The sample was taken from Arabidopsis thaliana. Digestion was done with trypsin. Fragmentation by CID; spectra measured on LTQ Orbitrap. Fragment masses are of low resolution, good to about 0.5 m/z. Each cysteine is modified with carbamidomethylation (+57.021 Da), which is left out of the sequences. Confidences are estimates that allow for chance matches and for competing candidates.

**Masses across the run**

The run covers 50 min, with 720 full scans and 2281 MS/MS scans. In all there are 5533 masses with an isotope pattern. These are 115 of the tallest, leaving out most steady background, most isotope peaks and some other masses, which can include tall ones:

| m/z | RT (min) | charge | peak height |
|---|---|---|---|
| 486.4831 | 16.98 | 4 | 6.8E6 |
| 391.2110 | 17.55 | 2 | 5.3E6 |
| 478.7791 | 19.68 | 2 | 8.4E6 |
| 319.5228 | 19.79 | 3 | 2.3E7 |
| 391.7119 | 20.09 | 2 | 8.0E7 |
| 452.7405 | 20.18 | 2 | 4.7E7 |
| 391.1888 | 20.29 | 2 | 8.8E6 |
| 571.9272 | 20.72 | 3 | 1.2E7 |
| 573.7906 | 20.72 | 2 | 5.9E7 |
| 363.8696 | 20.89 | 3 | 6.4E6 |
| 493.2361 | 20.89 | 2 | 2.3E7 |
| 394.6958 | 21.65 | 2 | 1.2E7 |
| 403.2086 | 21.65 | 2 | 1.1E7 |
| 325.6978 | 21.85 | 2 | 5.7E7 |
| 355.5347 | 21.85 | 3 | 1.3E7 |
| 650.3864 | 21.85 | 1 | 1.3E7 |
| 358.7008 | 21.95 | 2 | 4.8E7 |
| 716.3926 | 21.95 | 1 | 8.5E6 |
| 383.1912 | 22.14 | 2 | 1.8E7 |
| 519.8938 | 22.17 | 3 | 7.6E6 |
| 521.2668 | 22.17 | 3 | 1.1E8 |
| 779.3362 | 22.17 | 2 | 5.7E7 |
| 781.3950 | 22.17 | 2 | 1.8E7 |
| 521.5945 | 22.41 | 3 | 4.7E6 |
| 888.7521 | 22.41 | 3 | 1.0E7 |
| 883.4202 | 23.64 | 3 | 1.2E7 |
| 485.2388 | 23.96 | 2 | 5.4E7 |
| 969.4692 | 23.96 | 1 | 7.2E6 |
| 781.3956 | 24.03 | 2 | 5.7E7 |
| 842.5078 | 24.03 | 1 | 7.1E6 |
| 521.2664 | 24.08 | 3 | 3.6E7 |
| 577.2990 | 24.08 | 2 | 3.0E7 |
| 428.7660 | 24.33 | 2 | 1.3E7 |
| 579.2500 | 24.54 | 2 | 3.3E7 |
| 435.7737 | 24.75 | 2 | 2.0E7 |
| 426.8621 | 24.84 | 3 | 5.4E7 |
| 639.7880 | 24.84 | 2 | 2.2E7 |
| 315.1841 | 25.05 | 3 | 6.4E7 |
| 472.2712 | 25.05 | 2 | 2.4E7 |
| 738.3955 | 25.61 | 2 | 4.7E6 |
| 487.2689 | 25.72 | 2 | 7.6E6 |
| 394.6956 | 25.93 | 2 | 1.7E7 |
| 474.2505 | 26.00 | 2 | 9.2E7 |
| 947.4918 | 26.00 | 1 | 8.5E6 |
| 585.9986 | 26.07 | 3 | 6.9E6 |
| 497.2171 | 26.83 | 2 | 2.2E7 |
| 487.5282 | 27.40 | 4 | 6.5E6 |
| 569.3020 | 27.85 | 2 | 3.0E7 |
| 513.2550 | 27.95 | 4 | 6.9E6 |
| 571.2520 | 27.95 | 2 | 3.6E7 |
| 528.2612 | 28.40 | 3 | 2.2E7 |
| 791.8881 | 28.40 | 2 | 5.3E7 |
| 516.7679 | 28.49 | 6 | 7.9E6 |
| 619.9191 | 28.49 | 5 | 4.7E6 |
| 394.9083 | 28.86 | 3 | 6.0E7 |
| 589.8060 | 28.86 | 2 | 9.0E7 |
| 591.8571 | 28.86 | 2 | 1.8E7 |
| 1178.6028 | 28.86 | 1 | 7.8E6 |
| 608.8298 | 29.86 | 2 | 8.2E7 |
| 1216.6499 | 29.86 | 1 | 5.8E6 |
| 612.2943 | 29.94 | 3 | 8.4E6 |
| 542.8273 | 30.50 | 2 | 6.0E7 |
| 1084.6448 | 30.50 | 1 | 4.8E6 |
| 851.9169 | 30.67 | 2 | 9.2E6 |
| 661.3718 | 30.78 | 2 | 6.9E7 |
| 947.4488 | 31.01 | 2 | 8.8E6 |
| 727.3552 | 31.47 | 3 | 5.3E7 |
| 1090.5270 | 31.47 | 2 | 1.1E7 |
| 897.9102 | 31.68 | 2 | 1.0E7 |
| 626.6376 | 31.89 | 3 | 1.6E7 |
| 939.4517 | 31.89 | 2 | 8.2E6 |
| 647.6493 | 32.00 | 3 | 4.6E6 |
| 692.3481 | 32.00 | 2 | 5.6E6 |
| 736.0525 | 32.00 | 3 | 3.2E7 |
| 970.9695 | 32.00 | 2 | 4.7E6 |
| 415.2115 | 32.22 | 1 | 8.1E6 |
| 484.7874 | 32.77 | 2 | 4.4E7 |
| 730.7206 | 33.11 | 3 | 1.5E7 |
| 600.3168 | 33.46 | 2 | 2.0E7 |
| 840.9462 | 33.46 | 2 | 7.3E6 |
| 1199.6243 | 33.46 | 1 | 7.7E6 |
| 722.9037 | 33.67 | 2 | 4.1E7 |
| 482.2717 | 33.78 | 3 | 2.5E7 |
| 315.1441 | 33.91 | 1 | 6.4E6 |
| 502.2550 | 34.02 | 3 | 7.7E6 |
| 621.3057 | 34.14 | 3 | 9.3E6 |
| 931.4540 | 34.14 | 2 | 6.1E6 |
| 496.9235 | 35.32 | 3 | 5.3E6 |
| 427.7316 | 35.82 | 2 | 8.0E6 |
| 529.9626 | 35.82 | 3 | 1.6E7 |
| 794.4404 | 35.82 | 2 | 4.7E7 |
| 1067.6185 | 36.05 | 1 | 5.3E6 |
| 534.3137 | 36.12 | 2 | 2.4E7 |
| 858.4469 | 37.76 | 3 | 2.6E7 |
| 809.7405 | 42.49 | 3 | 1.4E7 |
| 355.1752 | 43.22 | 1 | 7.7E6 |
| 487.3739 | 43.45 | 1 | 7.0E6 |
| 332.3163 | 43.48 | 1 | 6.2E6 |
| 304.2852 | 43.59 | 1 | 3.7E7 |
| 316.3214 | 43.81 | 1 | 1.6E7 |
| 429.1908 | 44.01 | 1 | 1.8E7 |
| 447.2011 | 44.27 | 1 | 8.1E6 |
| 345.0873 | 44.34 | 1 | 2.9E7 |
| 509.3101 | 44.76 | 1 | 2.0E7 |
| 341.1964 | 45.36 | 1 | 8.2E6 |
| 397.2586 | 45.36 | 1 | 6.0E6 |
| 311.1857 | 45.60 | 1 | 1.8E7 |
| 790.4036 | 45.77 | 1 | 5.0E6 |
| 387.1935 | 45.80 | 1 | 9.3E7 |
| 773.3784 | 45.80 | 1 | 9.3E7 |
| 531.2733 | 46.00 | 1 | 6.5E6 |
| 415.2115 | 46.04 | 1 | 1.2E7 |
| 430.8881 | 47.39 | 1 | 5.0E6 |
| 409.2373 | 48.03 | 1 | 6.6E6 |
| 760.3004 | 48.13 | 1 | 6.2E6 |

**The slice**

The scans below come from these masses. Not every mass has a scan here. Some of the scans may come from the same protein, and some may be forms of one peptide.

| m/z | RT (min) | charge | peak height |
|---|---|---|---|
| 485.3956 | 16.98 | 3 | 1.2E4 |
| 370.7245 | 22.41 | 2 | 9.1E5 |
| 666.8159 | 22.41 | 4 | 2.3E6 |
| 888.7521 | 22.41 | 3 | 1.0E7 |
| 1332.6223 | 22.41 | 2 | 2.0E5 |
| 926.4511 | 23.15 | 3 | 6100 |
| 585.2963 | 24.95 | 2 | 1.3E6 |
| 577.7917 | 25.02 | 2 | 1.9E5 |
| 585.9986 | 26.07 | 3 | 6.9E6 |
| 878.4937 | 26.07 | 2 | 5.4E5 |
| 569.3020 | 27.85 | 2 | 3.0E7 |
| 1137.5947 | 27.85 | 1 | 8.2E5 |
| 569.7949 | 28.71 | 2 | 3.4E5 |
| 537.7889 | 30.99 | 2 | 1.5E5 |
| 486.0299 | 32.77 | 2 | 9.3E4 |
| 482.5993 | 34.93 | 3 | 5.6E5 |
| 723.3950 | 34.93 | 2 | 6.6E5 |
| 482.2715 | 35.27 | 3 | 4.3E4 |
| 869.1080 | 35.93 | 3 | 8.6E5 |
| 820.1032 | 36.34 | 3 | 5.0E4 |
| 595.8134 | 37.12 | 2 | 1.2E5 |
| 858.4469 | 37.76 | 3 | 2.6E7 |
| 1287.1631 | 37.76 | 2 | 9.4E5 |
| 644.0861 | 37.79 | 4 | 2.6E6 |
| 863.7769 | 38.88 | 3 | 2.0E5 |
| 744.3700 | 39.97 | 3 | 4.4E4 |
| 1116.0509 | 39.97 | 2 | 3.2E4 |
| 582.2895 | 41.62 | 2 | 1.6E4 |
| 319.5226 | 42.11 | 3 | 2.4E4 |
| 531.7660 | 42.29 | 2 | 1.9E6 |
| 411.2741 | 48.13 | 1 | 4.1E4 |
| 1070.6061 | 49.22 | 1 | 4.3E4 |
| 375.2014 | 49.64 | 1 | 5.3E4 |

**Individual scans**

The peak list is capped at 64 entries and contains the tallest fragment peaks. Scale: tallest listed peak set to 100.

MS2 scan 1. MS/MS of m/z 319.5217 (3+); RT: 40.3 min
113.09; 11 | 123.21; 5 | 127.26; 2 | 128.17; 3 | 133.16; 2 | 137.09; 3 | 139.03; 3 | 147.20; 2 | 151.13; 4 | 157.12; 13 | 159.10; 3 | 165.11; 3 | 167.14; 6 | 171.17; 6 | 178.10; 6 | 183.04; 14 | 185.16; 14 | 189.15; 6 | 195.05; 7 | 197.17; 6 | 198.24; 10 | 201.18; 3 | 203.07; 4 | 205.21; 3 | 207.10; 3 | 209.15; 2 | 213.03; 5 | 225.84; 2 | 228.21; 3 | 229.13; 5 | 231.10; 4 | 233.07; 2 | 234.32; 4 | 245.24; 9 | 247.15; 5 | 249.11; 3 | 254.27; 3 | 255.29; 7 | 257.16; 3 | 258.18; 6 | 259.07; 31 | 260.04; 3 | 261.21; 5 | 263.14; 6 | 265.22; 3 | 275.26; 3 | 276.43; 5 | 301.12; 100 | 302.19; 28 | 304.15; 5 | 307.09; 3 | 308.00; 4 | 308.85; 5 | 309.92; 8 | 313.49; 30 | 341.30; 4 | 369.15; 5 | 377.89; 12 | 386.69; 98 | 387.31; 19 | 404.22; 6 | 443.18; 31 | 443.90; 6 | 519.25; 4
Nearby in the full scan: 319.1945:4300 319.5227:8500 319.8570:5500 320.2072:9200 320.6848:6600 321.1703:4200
Annotated peaks: y_1 (147.20), y_4 (404.22), y_5 (519.25), y_7(2+) (386.69), y_8(2+) (443.18), b_2 (185.16), b_3 (341.30), y_7-H2O(2+) (377.89), a_2 (157.12), precursor-H2O(3+) (313.49)
Rank 1: ALRPN[Deamidated]GLSK - probable, 95%
Source protein: Phototropin-2 (PHOT2, P93025)

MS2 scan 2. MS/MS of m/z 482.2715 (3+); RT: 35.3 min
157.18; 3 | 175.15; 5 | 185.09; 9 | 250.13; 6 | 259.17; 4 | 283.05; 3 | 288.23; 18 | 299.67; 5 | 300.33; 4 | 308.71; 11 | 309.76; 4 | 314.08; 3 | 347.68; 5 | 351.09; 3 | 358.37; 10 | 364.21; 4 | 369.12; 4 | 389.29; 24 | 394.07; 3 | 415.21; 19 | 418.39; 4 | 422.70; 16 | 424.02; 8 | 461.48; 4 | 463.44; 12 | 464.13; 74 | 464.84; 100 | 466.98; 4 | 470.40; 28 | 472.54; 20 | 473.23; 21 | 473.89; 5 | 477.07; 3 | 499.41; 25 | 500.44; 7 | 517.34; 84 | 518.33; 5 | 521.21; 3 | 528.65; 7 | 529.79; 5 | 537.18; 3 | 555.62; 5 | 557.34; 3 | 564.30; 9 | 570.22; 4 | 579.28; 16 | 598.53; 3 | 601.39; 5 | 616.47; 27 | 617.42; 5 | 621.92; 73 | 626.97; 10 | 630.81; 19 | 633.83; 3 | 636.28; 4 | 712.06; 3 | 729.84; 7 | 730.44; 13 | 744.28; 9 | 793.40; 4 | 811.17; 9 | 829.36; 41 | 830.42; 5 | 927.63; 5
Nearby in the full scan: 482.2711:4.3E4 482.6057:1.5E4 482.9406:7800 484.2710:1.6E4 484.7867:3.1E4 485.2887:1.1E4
Annotated peaks: y_1 (175.15), y_2 (288.23), y_3 (389.29), y_4 (517.34), y_4(2+) (259.17), y_5 (616.47), y_5(2+) (308.71), y_6(2+) (358.37), y_7(2+) (422.70), y_8(2+) (473.23), y_11(2+) (630.81), b_2 (185.09), b_3 (300.33), b_6 (601.39), b_7 (730.44), b_8 (829.36), b_8(2+) (415.21), b_9(2+) (464.84), b_11(2+) (579.28), y_4-H2O (499.41), y_11-H2O(2+) (621.92), b_12-H2O(2+) (626.97), y_4+i (518.33), y_5+i (617.42), b_8+i (830.42)
Rank 1: ALDSITEVVQTIR - confident, 99%
Source protein: Phototropin-2 (PHOT2, P93025)

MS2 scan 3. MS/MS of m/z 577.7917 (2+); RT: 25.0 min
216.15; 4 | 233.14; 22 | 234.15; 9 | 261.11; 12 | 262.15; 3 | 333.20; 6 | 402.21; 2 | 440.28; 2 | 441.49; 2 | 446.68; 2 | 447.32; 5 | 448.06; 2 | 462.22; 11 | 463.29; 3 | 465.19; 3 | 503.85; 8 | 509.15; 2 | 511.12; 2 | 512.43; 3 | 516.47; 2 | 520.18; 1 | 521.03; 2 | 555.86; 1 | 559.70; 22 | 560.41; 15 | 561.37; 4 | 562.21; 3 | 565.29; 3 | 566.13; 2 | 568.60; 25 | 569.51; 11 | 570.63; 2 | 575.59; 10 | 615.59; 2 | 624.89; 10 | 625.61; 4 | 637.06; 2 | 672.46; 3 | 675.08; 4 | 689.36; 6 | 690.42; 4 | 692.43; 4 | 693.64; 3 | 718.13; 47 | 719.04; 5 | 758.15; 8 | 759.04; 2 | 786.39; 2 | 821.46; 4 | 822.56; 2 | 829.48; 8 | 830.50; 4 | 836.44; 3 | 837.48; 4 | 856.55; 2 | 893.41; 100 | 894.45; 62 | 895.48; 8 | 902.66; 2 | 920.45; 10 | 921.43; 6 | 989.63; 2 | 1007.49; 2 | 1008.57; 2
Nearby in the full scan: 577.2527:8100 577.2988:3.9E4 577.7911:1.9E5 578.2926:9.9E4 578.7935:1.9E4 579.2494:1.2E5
Annotated peaks: y_2 (234.15), y_3 (333.20), y_4 (462.22), y_6 (689.36), y_7 (836.44), y_8 (893.41), y_9(2+) (503.85), b_2 (261.11), b_4 (465.19), b_6 (692.43), b_7 (821.46), b_8 (920.45), b_9 (1007.49), y_2-H2O (216.15), a_2 (233.14), a_5 (565.29), precursor-H2O(2+) (568.60), y_4+i (463.29), b_7+i (822.56), y_8+i (894.45), b_8+i (921.43)
Rank 1: FIGM[Oxidation]QVEVSK as its M+1 isotope - likely, 70%; else FIGM[Oxidation]Q[Deamidated]VEVSK - unlikely, 15%
Either deamidation, or the instrument picked a heavier isotope.
Source protein: Phototropin-2 (PHOT2, P93025) (or a close relative)

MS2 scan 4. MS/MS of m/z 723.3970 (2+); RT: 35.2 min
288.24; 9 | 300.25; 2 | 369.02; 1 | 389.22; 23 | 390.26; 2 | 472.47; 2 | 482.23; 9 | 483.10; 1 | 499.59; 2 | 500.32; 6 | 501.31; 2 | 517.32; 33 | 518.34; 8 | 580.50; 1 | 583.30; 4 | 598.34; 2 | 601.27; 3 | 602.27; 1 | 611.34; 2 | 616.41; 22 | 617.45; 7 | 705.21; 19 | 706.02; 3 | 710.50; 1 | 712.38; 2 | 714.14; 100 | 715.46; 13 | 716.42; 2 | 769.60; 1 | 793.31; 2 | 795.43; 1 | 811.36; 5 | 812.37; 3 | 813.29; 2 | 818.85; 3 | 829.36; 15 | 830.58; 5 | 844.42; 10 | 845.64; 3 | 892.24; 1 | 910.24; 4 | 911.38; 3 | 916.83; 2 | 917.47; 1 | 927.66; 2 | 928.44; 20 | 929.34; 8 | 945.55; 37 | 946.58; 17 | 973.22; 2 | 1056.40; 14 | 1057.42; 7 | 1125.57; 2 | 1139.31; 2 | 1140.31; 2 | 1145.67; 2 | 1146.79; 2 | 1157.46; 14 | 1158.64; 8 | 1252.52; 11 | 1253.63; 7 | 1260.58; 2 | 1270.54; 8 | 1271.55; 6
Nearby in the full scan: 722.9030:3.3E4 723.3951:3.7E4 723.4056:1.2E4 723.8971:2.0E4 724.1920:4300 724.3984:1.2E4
Annotated peaks: y_2 (288.24), y_3 (389.22), y_4 (517.32), y_5 (616.41), y_6 (715.46), y_7 (844.42), y_8 (945.55), y_10 (1145.67), b_6 (601.27), b_8 (829.36), b_9 (928.44), b_10 (1056.40), b_11 (1157.46), b_12 (1270.54), y_5-H2O (598.34), b_5-H2O (482.23), b_6-H2O (583.30), b_7-H2O (712.38), b_8-H2O (811.36), b_12-H2O (1252.52), precursor-H2O(2+) (714.14), y_3+i (390.26), b_5-H2O+i (483.10), y_4+i (518.34), b_6+i (602.27), y_5+i (617.45), y_6+i (716.42), b_8-H2O+i (812.37), b_9+i (929.34), y_8+i (946.58), b_10+i (1057.42), y_10+i (1146.79), b_11+i (1158.64), b_12+i (1271.55)
Rank 1: ALDSITEVVQTIR as its M+1 isotope - probable, 85%
Source protein: Phototropin-2 (PHOT2, P93025)

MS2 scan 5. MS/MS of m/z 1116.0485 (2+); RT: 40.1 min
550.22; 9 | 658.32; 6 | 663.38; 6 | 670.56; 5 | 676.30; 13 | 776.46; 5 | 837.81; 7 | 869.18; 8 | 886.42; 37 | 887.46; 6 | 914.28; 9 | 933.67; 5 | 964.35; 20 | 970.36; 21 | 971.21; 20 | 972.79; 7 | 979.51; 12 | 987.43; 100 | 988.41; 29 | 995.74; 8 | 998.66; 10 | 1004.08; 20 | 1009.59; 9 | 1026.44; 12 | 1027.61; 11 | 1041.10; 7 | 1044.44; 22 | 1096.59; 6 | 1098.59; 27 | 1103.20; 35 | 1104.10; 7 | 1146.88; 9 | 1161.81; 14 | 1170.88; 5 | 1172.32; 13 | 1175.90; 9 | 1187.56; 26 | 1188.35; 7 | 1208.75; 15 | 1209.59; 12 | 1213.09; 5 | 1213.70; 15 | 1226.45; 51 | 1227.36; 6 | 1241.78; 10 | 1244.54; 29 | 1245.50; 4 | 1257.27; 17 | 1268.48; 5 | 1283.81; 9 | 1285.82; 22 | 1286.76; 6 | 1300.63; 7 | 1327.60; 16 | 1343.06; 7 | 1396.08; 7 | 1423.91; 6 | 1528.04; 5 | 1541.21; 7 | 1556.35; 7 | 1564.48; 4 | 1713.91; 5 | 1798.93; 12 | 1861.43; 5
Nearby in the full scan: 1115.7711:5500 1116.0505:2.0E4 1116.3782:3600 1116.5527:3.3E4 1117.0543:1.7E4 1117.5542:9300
Annotated peaks: y_6 (676.30), y_8 (886.42), y_9 (987.43), y_11 (1187.56), y_12 (1300.63), y_15 (1713.91), y_17(2+) (979.51), b_9 (1044.44), b_11 (1244.54), b_16 (1798.93), y_6-H2O (658.32), b_8-NH3 (914.28), b_9-H2O (1026.44), b_11-H2O (1226.45), b_12-H2O (1327.60), y_9-NH3 or y_17-H2O(2+) (970.36), y_8+i (887.46), y_9+i (988.41), b_11-H2O+i (1227.36), b_11+i (1245.50)
Rank 1: DGTPFWNLLTVTPIKDDQGN - confident, 99%
Source protein: Phototropin-2 (PHOT2, P93025)

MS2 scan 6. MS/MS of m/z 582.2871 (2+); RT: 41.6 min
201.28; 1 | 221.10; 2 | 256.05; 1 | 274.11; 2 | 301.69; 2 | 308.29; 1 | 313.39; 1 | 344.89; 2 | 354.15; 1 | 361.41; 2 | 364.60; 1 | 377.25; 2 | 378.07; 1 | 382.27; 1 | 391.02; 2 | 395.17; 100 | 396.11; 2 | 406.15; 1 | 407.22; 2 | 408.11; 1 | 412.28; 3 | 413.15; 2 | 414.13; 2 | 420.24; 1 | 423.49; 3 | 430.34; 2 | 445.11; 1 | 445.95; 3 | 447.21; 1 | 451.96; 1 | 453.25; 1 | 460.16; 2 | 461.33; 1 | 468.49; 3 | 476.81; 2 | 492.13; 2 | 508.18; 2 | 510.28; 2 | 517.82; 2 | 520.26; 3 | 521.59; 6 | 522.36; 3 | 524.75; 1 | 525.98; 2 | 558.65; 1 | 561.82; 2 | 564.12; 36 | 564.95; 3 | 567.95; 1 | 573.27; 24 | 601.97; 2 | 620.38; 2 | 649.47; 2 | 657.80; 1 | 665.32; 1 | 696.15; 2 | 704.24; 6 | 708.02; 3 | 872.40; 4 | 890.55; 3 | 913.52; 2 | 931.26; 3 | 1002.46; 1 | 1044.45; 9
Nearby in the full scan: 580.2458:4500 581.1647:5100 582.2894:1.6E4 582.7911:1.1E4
Annotated peaks: y_4 (460.16), y_7 (890.55), b_6 (704.24), b_8 (931.26), b_9 (1044.45), y_7-H2O (872.40), precursor-H2O(2+) (573.27)
Rank 1: DGTPFWNLLT - possible, 60%
Source protein: Phototropin-2 (PHOT2, P93025), if the peptide is right

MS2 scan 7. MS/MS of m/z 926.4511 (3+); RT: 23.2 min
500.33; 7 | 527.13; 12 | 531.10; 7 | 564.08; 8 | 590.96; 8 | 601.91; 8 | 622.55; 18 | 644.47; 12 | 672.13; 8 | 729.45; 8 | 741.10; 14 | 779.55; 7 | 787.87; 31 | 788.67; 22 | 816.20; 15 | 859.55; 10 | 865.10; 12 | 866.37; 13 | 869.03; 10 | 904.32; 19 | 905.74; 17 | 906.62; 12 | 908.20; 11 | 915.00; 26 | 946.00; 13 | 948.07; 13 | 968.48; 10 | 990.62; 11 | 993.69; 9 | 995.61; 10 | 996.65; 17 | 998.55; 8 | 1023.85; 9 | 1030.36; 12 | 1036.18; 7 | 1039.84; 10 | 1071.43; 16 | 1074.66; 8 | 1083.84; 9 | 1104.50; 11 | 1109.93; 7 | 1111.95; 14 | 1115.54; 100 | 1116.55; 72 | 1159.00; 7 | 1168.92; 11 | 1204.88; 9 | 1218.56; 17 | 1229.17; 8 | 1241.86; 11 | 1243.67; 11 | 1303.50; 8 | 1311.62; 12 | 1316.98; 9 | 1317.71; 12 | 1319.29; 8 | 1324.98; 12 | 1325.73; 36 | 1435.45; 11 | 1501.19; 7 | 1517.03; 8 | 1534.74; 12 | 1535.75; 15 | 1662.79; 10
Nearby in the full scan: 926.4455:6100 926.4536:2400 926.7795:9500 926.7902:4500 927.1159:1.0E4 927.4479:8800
Annotated peaks: y_5 (527.13), y_7 (729.45), y_8 (816.20), y_11 (1115.54), y_12 (1243.67), y_12(2+) (622.55), y_13(2+) (672.13), y_15(2+) (787.87), y_16(3+) (564.08), y_18(2+) (946.00), y_19(2+) (995.61), y_25(2+) (1324.98), b_13 (1435.45), b_14 (1534.74), b_15 (1662.79), b_10-NH3 (1071.43), y_11+i (1116.55)
Rank 1: KSQ[Deamidated]VQESVSNDTMVKPDSSTTPTPGR - possible, 40%; else KSQVQ[Deamidated]ESVSNDTMVKPDSSTTPTPGR - unlikely, 25%; else KSQVQESVSNDTMVKPDSSTTPTPGR as its M+1 isotope - unlikely, 15%; else KSQVQESVSN[Deamidated]DTMVKPDSSTTPTPGR - unlikely, 5%
Either deamidation, or the instrument picked a heavier isotope.
Source protein: Phototropin-2 (PHOT2, P93025)

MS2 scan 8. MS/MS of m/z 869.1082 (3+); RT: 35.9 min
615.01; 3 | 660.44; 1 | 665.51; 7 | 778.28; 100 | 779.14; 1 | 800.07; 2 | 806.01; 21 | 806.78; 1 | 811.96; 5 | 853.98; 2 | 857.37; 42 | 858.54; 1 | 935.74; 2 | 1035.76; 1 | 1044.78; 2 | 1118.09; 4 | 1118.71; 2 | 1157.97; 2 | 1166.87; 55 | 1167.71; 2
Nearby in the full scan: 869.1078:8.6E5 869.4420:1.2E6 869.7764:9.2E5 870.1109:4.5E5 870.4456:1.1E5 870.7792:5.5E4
Annotated peaks: y_11(2+) (615.01), y_12(2+) (665.51), y_19(2+) (1118.09), y_20(2+) (1166.87), y_20(3+) (778.28), y_21(3+) (811.96), y_21-H2O(3+) (806.01)
Rank 1: DGTPFW[Dioxidation]NLLTVTPIKDDQGNTIK - unlikely, 35%
Source protein: Phototropin-2 (PHOT2, P93025), if the peptide is right

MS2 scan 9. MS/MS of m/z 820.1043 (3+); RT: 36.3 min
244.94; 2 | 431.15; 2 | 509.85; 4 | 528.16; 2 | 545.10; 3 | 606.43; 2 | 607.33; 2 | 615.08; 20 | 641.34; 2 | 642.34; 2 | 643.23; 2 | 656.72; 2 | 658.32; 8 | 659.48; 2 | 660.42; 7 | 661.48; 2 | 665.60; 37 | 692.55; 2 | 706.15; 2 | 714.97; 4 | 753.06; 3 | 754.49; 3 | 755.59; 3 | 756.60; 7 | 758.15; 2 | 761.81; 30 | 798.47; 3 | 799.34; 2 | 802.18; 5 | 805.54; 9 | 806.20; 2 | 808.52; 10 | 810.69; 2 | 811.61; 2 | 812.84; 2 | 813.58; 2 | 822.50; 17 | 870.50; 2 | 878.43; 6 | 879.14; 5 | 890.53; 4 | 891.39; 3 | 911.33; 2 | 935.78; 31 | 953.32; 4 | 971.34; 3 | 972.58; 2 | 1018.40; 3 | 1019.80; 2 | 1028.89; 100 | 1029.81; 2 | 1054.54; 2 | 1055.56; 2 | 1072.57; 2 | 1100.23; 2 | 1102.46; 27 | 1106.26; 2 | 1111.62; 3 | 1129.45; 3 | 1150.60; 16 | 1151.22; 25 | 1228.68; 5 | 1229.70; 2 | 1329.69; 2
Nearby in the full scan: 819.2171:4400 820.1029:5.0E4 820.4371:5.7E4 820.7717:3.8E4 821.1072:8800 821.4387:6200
Annotated peaks: y_6 (660.42), y_8 (890.53), y_9 (1018.40), y_9(2+) (509.85), y_11 (1228.68), y_11(2+) (615.08), y_12 (1329.69), y_12(2+) (665.60), y_13(2+) (714.97), y_16(2+) (878.43), y_17(2+) (935.78), y_18(2+) (1028.89), y_19(2+) (1102.46), y_20(2+) (1150.60), b_10 (1129.45), y_14-H2O(2+) (756.60), b_7-H2O (798.47), b_10-H2O (1111.62), y_20-H2O(3+) or y_20-NH3(3+) (761.81), y_6+i (661.48), y_11+i (1229.70)
Rank 1: GTPFWNLLTVTPIKDDQGNTIK - confident, 99%
Source protein: Phototropin-2 (PHOT2, P93025)

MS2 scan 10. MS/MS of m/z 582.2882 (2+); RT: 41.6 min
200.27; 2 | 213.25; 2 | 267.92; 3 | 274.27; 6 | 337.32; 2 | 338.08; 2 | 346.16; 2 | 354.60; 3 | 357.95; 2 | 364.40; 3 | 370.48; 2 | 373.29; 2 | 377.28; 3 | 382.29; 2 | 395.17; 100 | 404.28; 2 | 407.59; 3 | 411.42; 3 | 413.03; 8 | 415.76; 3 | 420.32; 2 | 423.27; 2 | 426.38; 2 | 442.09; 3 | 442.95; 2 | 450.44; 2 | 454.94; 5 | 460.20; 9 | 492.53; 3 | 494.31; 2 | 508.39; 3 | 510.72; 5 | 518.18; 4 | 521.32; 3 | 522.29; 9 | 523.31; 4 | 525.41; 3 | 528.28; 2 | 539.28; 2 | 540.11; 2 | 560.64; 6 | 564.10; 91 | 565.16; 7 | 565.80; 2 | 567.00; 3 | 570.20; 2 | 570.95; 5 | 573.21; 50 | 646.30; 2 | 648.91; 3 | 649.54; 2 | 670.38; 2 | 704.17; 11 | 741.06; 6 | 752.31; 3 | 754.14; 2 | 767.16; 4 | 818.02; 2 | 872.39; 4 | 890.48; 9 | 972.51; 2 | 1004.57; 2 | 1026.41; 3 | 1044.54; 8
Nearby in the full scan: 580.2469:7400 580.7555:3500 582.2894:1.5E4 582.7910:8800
Annotated peaks: y_3 (346.16), y_4 (460.20), y_7 (890.48), b_3 (274.27), b_5 (518.18), b_6 (704.17), b_9 (1044.54), y_7-H2O (872.39), b_9-H2O (1026.41), precursor-H2O(2+) (573.21)
Rank 1: DGTPFWNLLT - confident, 98%
Source protein: Phototropin-2 (PHOT2, P93025)

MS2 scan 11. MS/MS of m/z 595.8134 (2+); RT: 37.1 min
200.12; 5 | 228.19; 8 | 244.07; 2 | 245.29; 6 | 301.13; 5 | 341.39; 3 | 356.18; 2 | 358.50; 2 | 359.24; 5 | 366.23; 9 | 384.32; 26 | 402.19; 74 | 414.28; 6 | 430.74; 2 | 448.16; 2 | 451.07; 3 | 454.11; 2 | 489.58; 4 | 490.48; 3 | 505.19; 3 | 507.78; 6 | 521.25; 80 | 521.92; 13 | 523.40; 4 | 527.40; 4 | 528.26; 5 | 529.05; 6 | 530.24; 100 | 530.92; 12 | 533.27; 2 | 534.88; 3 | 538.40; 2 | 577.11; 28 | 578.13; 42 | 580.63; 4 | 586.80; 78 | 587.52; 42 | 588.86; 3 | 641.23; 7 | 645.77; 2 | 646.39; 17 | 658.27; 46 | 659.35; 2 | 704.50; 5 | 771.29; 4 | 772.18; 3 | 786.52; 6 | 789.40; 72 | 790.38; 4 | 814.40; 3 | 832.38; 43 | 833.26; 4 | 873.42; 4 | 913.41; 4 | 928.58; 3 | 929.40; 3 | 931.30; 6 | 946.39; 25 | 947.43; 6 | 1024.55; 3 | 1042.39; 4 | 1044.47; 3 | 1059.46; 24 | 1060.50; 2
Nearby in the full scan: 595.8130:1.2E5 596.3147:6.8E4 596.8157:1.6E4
Annotated peaks: y_2 (245.29), y_3 (359.24), y_6 (789.40), b_2 (244.07), b_3 (301.13), b_4 (402.19), b_6 (646.39), b_7 (832.38), b_8 (946.39), b_9 (1059.46), b_9(2+) (530.24), y_2-NH3 (228.19), y_4-NH3 (528.26), y_7-NH3 (873.42), y_9-H2O (1044.47), b_4-H2O (384.32), b_7-H2O (814.40), b_9-NH3 (1042.39), precursor-H2O(2+) (586.80), y_6+i (790.38), b_7+i (833.26), b_9+i (1060.50)
Rank 1: KDGTPFWNLL - confident, 99%
Source protein: Phototropin-2 (PHOT2, P93025)

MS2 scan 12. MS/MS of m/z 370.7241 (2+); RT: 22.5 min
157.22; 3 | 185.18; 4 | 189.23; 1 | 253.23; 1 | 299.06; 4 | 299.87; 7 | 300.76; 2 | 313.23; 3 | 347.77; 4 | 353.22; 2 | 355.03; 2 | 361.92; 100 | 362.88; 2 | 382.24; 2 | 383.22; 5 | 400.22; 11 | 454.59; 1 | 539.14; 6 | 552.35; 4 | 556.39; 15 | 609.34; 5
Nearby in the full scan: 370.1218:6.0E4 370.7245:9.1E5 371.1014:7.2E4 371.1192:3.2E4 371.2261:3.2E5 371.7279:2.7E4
Annotated peaks: y_2 (189.23), y_4 (400.22), y_5 (556.39), b_2 (185.18), b_5 (552.35), b_6 (609.34), y_4-NH3 (383.22), a_2 (157.22), a_3 (313.23), precursor-H2O(2+) (361.92)
Rank 1: ALRPNGL - confident, 98%
Source protein: Phototropin-2 (PHOT2, P93025) (or a close relative)

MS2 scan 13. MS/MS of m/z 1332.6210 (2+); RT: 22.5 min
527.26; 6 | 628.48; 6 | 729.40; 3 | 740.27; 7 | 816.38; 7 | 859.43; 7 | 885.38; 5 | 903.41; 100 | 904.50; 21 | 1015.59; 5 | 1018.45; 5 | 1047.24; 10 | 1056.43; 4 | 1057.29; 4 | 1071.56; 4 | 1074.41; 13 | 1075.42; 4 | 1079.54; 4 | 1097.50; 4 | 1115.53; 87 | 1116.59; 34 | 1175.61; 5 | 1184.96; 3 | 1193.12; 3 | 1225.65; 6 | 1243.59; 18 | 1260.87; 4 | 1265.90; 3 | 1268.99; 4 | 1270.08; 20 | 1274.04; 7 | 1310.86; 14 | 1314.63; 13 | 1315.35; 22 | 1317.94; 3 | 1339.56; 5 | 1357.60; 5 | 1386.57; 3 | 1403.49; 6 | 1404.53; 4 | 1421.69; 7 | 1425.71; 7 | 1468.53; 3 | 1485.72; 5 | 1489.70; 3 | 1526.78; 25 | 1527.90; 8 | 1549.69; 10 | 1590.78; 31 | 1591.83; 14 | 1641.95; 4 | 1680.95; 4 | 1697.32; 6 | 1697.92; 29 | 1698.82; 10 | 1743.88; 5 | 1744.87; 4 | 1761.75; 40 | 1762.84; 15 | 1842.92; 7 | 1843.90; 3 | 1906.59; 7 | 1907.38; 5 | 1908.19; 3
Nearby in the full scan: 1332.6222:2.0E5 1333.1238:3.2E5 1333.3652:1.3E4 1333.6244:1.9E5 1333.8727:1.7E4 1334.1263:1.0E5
Annotated peaks: y_5 (527.26), y_7 (729.40), y_8 (816.38), y_9 (903.41), y_10 (1018.45), y_11 (1115.53), y_12 (1243.59), y_14 (1489.70), y_15 (1590.78), y_20(2+) (1047.24), b_10 (1074.41), b_13 (1421.69), b_14 (1549.69), b_16 (1761.75), y_9-H2O (885.38), y_11-H2O (1097.50), y_12-H2O (1225.65), b_7-H2O (740.27), b_10-H2O (1056.43), b_10-NH3 (1057.29), b_13-H2O (1403.49), b_16-H2O (1743.88), y_9+i (904.50), b_10+i (1075.42), y_11+i (1116.59), y_15+i (1591.83), b_16+i (1762.84)
Rank 1: SQVQESVSNDTM[Oxidation]VKPDSSTTPTPGR - confident, 99%
Source protein: Phototropin-2 (PHOT2, P93025)

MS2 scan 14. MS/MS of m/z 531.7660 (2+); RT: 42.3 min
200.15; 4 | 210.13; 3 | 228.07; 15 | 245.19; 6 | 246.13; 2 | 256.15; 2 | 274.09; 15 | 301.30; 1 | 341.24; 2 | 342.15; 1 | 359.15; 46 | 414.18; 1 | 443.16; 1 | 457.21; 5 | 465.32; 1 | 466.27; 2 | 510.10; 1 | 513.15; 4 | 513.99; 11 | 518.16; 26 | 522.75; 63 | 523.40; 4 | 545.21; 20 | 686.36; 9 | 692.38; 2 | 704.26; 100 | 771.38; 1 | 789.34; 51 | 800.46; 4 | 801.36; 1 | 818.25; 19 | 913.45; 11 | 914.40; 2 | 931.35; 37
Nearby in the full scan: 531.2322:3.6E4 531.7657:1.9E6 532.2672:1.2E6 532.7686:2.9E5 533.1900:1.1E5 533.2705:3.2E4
Relative to scan 10, this peptide measures about 101.04 Da lighter. Recurring here: scan 10's b_3, b_5 and b_6. Shifted by that mass: scan 10's y_3 to 245.19 (y_2 here), y_4 to 359.15 (y_3 here), y_7 to 789.34 (y_6 here).
Annotated peaks: y_2 (245.19), y_3 (359.15), y_4 (545.21), y_5 (692.38), y_6 (789.34), b_3 (274.09), b_5 (518.16), b_6 (704.26), b_7 (818.25), b_8 (931.35), y_2-NH3 (228.07), b_3-H2O (256.15), b_6-H2O (686.36), b_8-H2O (913.45), precursor-H2O(2+) (522.75)
Rank 1: DGTPFWNLL - confident, 99%
Source protein: Phototropin-2 (PHOT2, P93025)

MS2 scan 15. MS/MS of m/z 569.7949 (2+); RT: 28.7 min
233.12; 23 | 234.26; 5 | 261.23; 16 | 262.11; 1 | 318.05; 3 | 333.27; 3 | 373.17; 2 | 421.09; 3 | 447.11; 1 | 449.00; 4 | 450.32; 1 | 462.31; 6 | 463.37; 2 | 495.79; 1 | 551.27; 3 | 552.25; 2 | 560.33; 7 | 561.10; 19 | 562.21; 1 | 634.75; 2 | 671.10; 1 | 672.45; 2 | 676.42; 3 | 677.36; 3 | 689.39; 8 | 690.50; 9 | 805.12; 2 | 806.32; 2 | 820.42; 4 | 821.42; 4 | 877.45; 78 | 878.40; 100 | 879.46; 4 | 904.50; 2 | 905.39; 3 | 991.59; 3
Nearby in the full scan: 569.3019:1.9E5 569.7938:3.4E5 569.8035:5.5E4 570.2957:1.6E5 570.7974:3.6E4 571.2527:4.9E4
Annotated peaks: y_3 (333.27), y_4 (462.31), y_6 (690.50), y_8 (878.40), y_9 (991.59), b_2 (261.23), b_3 (318.05), b_6 (677.36), b_8 (905.39), b_5-H2O (560.33), a_2 (233.12), a_8 (877.45), y_4+i (463.37), y_8+i (879.46)
Rank 1: FIGMQ[Deamidated]VEVSK - likely, 80%; else FIGMQVEVSK as its M+1 isotope - unlikely, 15%
Either deamidation, or the instrument picked a heavier isotope.
Source protein: Phototropin-2 (PHOT2, P93025) (or a close relative)

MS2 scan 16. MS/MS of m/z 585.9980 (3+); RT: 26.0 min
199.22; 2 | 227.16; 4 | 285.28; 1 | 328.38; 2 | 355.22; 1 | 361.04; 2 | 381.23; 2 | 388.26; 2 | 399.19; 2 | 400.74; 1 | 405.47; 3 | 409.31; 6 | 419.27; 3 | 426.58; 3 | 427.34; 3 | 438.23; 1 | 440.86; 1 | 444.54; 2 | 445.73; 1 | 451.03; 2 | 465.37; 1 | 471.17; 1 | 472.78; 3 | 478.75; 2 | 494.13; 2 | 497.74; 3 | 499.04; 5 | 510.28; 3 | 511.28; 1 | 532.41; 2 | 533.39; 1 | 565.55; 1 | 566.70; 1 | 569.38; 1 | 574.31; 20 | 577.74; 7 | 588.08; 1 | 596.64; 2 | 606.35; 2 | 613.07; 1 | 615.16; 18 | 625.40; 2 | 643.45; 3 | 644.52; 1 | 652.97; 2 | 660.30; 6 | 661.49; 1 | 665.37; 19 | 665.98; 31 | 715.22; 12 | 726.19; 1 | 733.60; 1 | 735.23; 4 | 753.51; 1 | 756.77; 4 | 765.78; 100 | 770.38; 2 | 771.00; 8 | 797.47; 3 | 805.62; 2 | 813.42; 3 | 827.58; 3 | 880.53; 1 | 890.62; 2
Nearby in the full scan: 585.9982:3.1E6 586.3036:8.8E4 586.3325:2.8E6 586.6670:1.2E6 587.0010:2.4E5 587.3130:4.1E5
Compared with scan 9, the neutral mass is about 702.32 Da lighter. The peaks in common include that scan's y_6, y_11(2+), y_12(2+) and y_13(2+).
Annotated peaks: y_6 (660.30), y_11(2+) (615.16), y_12(2+) (665.37), y_13(2+) (715.22), y_14(2+) (765.78), b_2 (227.16), b_4-H2O (409.31), y_6+i (661.49)
Rank 1: LLTVTPIKDDQGNTIK - confident, 99%
Source protein: Phototropin-2 (PHOT2, P93025)

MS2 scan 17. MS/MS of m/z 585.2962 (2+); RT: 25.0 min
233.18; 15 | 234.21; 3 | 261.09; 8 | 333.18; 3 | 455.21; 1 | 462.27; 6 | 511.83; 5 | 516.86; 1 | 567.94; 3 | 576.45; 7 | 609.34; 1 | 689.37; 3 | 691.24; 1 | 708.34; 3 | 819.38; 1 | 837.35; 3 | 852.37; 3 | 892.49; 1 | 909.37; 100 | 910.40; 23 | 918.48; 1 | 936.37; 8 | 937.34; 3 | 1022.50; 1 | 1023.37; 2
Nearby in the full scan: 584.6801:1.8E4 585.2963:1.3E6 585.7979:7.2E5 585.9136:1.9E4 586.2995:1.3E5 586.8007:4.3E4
Annotated peaks: y_3 (333.18), y_4 (462.27), y_6 (689.37), y_7 (852.37), y_8 (909.37), y_9 (1022.50), y_9(2+) (511.83), b_2 (261.09), b_5 (609.34), b_6 (708.34), b_7 (837.35), b_8 (936.37), b_9 (1023.37), b_6-NH3 (691.24), b_7-H2O (819.38), b_8-H2O (918.48), a_2 (233.18), precursor-H2O(2+) (576.45), y_8+i (910.40), b_8+i (937.34)
Rank 1: FIGM[Dioxidation]QVEVSK - probable, 90%
Source protein: Phototropin-2 (PHOT2, P93025) (or a close relative)

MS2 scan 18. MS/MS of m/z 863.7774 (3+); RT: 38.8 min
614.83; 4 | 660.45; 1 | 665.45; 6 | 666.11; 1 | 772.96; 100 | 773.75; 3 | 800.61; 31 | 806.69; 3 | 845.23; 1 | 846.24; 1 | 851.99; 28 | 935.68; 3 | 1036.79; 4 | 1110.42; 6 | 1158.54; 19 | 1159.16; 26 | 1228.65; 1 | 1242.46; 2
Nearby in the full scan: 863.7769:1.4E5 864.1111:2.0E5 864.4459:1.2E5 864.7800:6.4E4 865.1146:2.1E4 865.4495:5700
Annotated peaks: y_6 (660.45), y_11 (1228.65), y_11(2+) (614.83), y_12(2+) (665.45), y_17(2+) (935.68), y_18(2+) (1036.79), y_19(2+) (1110.42), y_20(2+) (1158.54), y_20(3+) (772.96), y_21(3+) (806.69), y_21-H2O(3+) (800.61)
Rank 1: DGTPFW[Oxidation]NLLTVTPIKDDQGNTIK - unlikely, 35%
Source protein: Phototropin-2 (PHOT2, P93025), if the peptide is right

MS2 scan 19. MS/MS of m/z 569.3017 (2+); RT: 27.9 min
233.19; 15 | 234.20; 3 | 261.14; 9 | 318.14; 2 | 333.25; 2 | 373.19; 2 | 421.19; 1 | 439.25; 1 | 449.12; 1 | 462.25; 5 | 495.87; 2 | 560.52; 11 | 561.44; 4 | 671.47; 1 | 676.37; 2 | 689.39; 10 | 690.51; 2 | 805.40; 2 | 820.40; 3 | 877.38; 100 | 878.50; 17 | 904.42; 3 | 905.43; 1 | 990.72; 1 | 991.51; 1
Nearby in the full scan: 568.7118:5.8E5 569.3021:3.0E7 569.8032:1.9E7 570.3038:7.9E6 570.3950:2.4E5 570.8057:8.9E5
Compared with scan 17, this peptide measures about 31.99 Da lighter. The peaks in common include scan 17's b_2, y_3, y_4 and y_6. Shifted by that mass: scan 17's b_6 to 676.37, b_7 to 805.40, b_8 to 904.42, b_9 to 991.51, y_7 to 820.40.
Annotated peaks: y_3 (333.25), y_4 (462.25), y_6 (689.39), y_7 (820.40), y_8 (877.38), y_9(2+) (495.87), b_2 (261.14), b_3 (318.14), b_6 (676.37), b_7 (805.40), b_8 (904.42), b_9 (991.51), a_2 (233.19), precursor-H2O(2+) (560.52), y_6+i (690.51), y_8+i (878.50), b_8+i (905.43)
Rank 1: FIGMQVEVSK - confident, 99%
Source protein: Phototropin-2 (PHOT2, P93025) (or a close relative)

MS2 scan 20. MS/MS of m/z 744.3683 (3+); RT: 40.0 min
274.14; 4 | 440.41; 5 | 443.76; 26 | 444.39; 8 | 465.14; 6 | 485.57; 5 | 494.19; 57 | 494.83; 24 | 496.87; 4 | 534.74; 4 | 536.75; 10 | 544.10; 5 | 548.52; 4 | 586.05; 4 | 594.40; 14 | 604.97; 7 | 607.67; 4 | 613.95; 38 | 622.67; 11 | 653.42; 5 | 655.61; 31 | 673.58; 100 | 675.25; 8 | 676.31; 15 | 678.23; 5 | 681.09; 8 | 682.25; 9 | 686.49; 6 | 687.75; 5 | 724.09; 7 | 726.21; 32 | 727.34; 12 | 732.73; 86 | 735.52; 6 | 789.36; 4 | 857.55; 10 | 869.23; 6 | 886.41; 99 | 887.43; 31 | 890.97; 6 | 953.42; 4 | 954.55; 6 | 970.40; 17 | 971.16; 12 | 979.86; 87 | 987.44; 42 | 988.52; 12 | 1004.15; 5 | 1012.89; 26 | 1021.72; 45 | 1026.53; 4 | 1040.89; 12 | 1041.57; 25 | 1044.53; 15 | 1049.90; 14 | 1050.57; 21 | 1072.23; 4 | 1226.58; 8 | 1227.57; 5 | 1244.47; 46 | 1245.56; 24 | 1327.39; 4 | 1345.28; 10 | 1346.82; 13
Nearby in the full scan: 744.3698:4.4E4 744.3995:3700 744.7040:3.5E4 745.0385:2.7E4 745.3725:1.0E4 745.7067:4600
Same neutral mass as scan 5, in a different charge state and at about the same time. Shared peaks include that scan's b_9, b_11, y_6, y_8, y_9 and y_17(2+).
Annotated peaks: y_6 (676.31), y_7 (789.36), y_8 (886.41), y_8(2+) (443.76), y_9 (987.44), y_9(2+) (494.19), y_11(2+) (594.40), y_15(2+) (857.55), y_17(2+) (979.86), b_3 (274.14), b_9 (1044.53), b_11 (1244.47), b_11(2+) (622.67), b_12(2+) (673.58), b_18(2+) (1021.72), y_9-NH3 (970.40), y_10-H2O(2+) (534.74), b_9-H2O (1026.53), b_11-H2O (1226.58), b_11-H2O(2+) (613.95), b_16-H2O(2+) (890.97), y_8+i (887.43), y_9+i (988.52), b_11+i (1245.56)
Rank 1: DGTPFWNLLTVTPIKDDQGN - confident, 99%
Source protein: Phototropin-2 (PHOT2, P93025)

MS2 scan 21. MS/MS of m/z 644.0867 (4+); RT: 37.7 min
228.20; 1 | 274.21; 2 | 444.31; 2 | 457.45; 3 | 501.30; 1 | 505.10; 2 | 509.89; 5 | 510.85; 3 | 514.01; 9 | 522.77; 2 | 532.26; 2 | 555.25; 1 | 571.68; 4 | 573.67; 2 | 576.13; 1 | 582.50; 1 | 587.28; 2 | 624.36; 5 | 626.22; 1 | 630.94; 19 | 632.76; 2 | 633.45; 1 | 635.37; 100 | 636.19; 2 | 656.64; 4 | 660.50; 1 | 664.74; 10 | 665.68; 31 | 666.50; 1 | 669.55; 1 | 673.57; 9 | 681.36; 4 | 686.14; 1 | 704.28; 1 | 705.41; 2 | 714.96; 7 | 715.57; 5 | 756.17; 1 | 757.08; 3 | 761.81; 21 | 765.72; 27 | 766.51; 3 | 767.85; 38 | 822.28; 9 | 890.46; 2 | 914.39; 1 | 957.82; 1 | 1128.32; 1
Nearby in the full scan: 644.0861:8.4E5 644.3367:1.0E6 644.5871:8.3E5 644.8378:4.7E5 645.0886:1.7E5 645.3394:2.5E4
Against scan 9, the neutral mass is about 115.03 Da heavier. Shared peaks include that scan's y_9(2+), y_12(2+) and y_13(2+).
Annotated peaks: y_9(2+) (509.89), y_12(2+) (665.68), y_13(2+) (714.96), y_14(2+) (765.72), y_15(2+) (822.28), y_17(3+) (624.36), y_20(3+) (767.85), b_12(2+) (673.57), y_20-H2O(3+) or y_20-NH3(3+) (761.81)
Rank 1: DGTPFWNLLTVTPIKDDQGNTIK - confident, 99%
Source protein: Phototropin-2 (PHOT2, P93025)

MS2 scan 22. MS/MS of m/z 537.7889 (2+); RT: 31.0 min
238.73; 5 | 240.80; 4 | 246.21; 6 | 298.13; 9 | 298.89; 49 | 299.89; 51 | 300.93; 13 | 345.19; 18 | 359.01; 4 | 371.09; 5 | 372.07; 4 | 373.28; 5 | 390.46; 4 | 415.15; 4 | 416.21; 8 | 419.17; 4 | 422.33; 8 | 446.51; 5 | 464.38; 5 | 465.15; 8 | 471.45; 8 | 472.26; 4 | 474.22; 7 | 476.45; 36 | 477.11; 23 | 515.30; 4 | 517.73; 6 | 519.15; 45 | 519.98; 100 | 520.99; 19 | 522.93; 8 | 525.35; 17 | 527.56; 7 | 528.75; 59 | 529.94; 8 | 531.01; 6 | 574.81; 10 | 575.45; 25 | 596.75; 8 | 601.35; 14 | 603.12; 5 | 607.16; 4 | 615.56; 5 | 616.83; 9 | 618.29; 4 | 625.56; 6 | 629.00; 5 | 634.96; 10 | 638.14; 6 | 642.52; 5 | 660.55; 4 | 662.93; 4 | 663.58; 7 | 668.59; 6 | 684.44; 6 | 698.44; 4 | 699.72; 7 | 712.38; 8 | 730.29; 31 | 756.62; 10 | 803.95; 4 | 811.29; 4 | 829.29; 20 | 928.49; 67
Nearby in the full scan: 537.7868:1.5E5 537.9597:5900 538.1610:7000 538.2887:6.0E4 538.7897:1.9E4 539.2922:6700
Relative to scan 2, the neutral mass is about 370.23 Da lighter. Recurring here: that scan's b_3, b_6, b_7 and b_8. Shifted by that mass: scan 2's y_5 to 246.21 (y_2 here).
Annotated peaks: y_2 (246.21), y_3 (345.19), y_4 (474.22), y_5 (575.45), b_3 (299.89), b_6 (601.35), b_7 (730.29), b_8 (829.29), b_9 (928.49), b_7-H2O (712.38), b_8-H2O (811.29), precursor-H2O(2+) (528.75)
Rank 1: ALDSITEVVQ - confident, 98%
Source protein: Phototropin-2 (PHOT2, P93025)

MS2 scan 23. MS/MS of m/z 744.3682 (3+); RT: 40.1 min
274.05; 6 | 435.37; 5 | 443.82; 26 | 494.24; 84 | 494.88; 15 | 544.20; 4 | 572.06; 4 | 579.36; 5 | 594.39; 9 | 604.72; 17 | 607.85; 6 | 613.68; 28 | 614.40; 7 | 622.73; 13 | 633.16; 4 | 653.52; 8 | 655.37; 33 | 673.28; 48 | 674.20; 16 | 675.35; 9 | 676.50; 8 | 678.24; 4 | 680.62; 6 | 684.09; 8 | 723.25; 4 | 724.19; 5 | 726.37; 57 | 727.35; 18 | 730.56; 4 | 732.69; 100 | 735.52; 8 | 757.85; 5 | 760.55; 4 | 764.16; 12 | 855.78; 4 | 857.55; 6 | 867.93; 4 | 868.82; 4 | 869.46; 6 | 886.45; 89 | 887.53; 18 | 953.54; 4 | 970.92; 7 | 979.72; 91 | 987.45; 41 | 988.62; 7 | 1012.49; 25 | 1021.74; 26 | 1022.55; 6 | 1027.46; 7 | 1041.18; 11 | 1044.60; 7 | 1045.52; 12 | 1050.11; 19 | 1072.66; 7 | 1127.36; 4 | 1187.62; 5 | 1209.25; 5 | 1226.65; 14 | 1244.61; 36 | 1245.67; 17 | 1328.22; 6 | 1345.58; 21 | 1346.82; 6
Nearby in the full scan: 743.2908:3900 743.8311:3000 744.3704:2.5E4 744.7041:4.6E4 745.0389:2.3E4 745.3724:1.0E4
Same precursor as scan 20 and at about the same time. Shared peaks include scan 20's b_18(2+), y_8, y_8(2+), y_9, y_9(2+), y_11(2+), y_15(2+) and y_17(2+).
Annotated peaks: y_8 (886.45), y_8(2+) (443.82), y_9 (987.45), y_9(2+) (494.24), y_11 (1187.62), y_11(2+) (594.39), y_14(2+) (764.16), y_15(2+) (857.55), y_17(2+) (979.72), b_3 (274.05), b_9 (1044.60), b_11 (1244.61), b_11(2+) (622.73), b_12 (1345.58), b_12(2+) (673.28), b_18(2+) (1021.74), b_19(2+) (1050.11), y_8-NH3 (869.46), b_9-NH3 (1027.46), b_11-H2O (1226.65), b_11-H2O(2+) (613.68), b_18-H2O(2+) (1012.49), b_19-H2O(2+) (1041.18), y_8+i (887.53), y_9+i (988.62), b_11+i (1245.67)
Rank 1: DGTPFWNLLTVTPIKDDQGN - confident, 99%
Source protein: Phototropin-2 (PHOT2, P93025)

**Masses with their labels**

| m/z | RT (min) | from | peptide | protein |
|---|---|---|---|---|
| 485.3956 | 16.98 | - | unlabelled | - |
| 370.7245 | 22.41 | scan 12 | ALRPNGL | PHOT2 (or a close relative) |
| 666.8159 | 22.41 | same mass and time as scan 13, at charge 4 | SQVQESVSNDTM[Oxidation]VKPDSSTTPTPGR | PHOT2 |
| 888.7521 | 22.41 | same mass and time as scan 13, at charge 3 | SQVQESVSNDTM[Oxidation]VKPDSSTTPTPGR | PHOT2 |
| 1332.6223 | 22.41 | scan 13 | SQVQESVSNDTM[Oxidation]VKPDSSTTPTPGR | PHOT2 |
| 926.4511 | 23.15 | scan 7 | KSQ[Deamidated]VQESVSNDTMVKPDSSTTPTPGR (uncertain) | PHOT2 |
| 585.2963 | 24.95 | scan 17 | FIGM[Dioxidation]QVEVSK | PHOT2 (or a close relative) |
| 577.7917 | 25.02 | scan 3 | FIGM[Oxidation]QVEVSK as its M+1 isotope (uncertain) | PHOT2 (or a close relative) |
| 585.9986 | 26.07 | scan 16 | LLTVTPIKDDQGNTIK | PHOT2 |
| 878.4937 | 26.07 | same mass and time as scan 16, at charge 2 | LLTVTPIKDDQGNTIK | PHOT2 |
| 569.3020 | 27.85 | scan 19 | FIGMQVEVSK | PHOT2 (or a close relative) |
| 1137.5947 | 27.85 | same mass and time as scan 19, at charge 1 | FIGMQVEVSK | PHOT2 (or a close relative) |
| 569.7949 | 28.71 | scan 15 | FIGMQ[Deamidated]VEVSK (uncertain) | PHOT2 (or a close relative) |
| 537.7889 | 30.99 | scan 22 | ALDSITEVVQ | PHOT2 |
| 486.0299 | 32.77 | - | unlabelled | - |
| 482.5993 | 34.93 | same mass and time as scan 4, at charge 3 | ALDSITEVVQTIR as its M+1 isotope | PHOT2 |
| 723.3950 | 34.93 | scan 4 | ALDSITEVVQTIR as its M+1 isotope | PHOT2 |
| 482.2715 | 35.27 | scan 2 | ALDSITEVVQTIR | PHOT2 |
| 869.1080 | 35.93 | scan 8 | DGTPFW[Dioxidation]NLLTVTPIKDDQGNTIK (only a guess) | PHOT2, if the peptide is right |
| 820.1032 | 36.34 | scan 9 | GTPFWNLLTVTPIKDDQGNTIK | PHOT2 |
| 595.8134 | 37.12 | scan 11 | KDGTPFWNLL | PHOT2 |
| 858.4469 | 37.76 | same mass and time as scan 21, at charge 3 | DGTPFWNLLTVTPIKDDQGNTIK | PHOT2 |
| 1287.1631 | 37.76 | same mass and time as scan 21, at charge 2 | DGTPFWNLLTVTPIKDDQGNTIK | PHOT2 |
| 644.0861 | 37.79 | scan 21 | DGTPFWNLLTVTPIKDDQGNTIK | PHOT2 |
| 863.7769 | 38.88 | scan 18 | DGTPFW[Oxidation]NLLTVTPIKDDQGNTIK (only a guess) | PHOT2, if the peptide is right |
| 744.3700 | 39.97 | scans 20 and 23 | DGTPFWNLLTVTPIKDDQGN | PHOT2 |
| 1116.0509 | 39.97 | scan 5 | DGTPFWNLLTVTPIKDDQGN | PHOT2 |
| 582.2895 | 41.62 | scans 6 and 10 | DGTPFWNLLT | PHOT2 |
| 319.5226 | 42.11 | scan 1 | ALRPN[Deamidated]GLSK | PHOT2 |
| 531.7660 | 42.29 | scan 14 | DGTPFWNLL | PHOT2 |
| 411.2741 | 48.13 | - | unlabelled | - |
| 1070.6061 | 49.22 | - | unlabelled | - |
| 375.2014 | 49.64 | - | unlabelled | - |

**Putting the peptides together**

- Scans 1, 2, 3, 4, 5, 7, 9, 10, 11, 12, 13, 14, 15, 16, 17, 19, 20, 21, 22 and 23: 14 peptides of Phototropin-2 (PHOT2, P93025). These scans cover residues 205-238, 247-255, 268-280 and 283-308 of its 915 residues. 2 of the peptides could also come from a close relative. Scans 6, 8 and 18 may belong here too.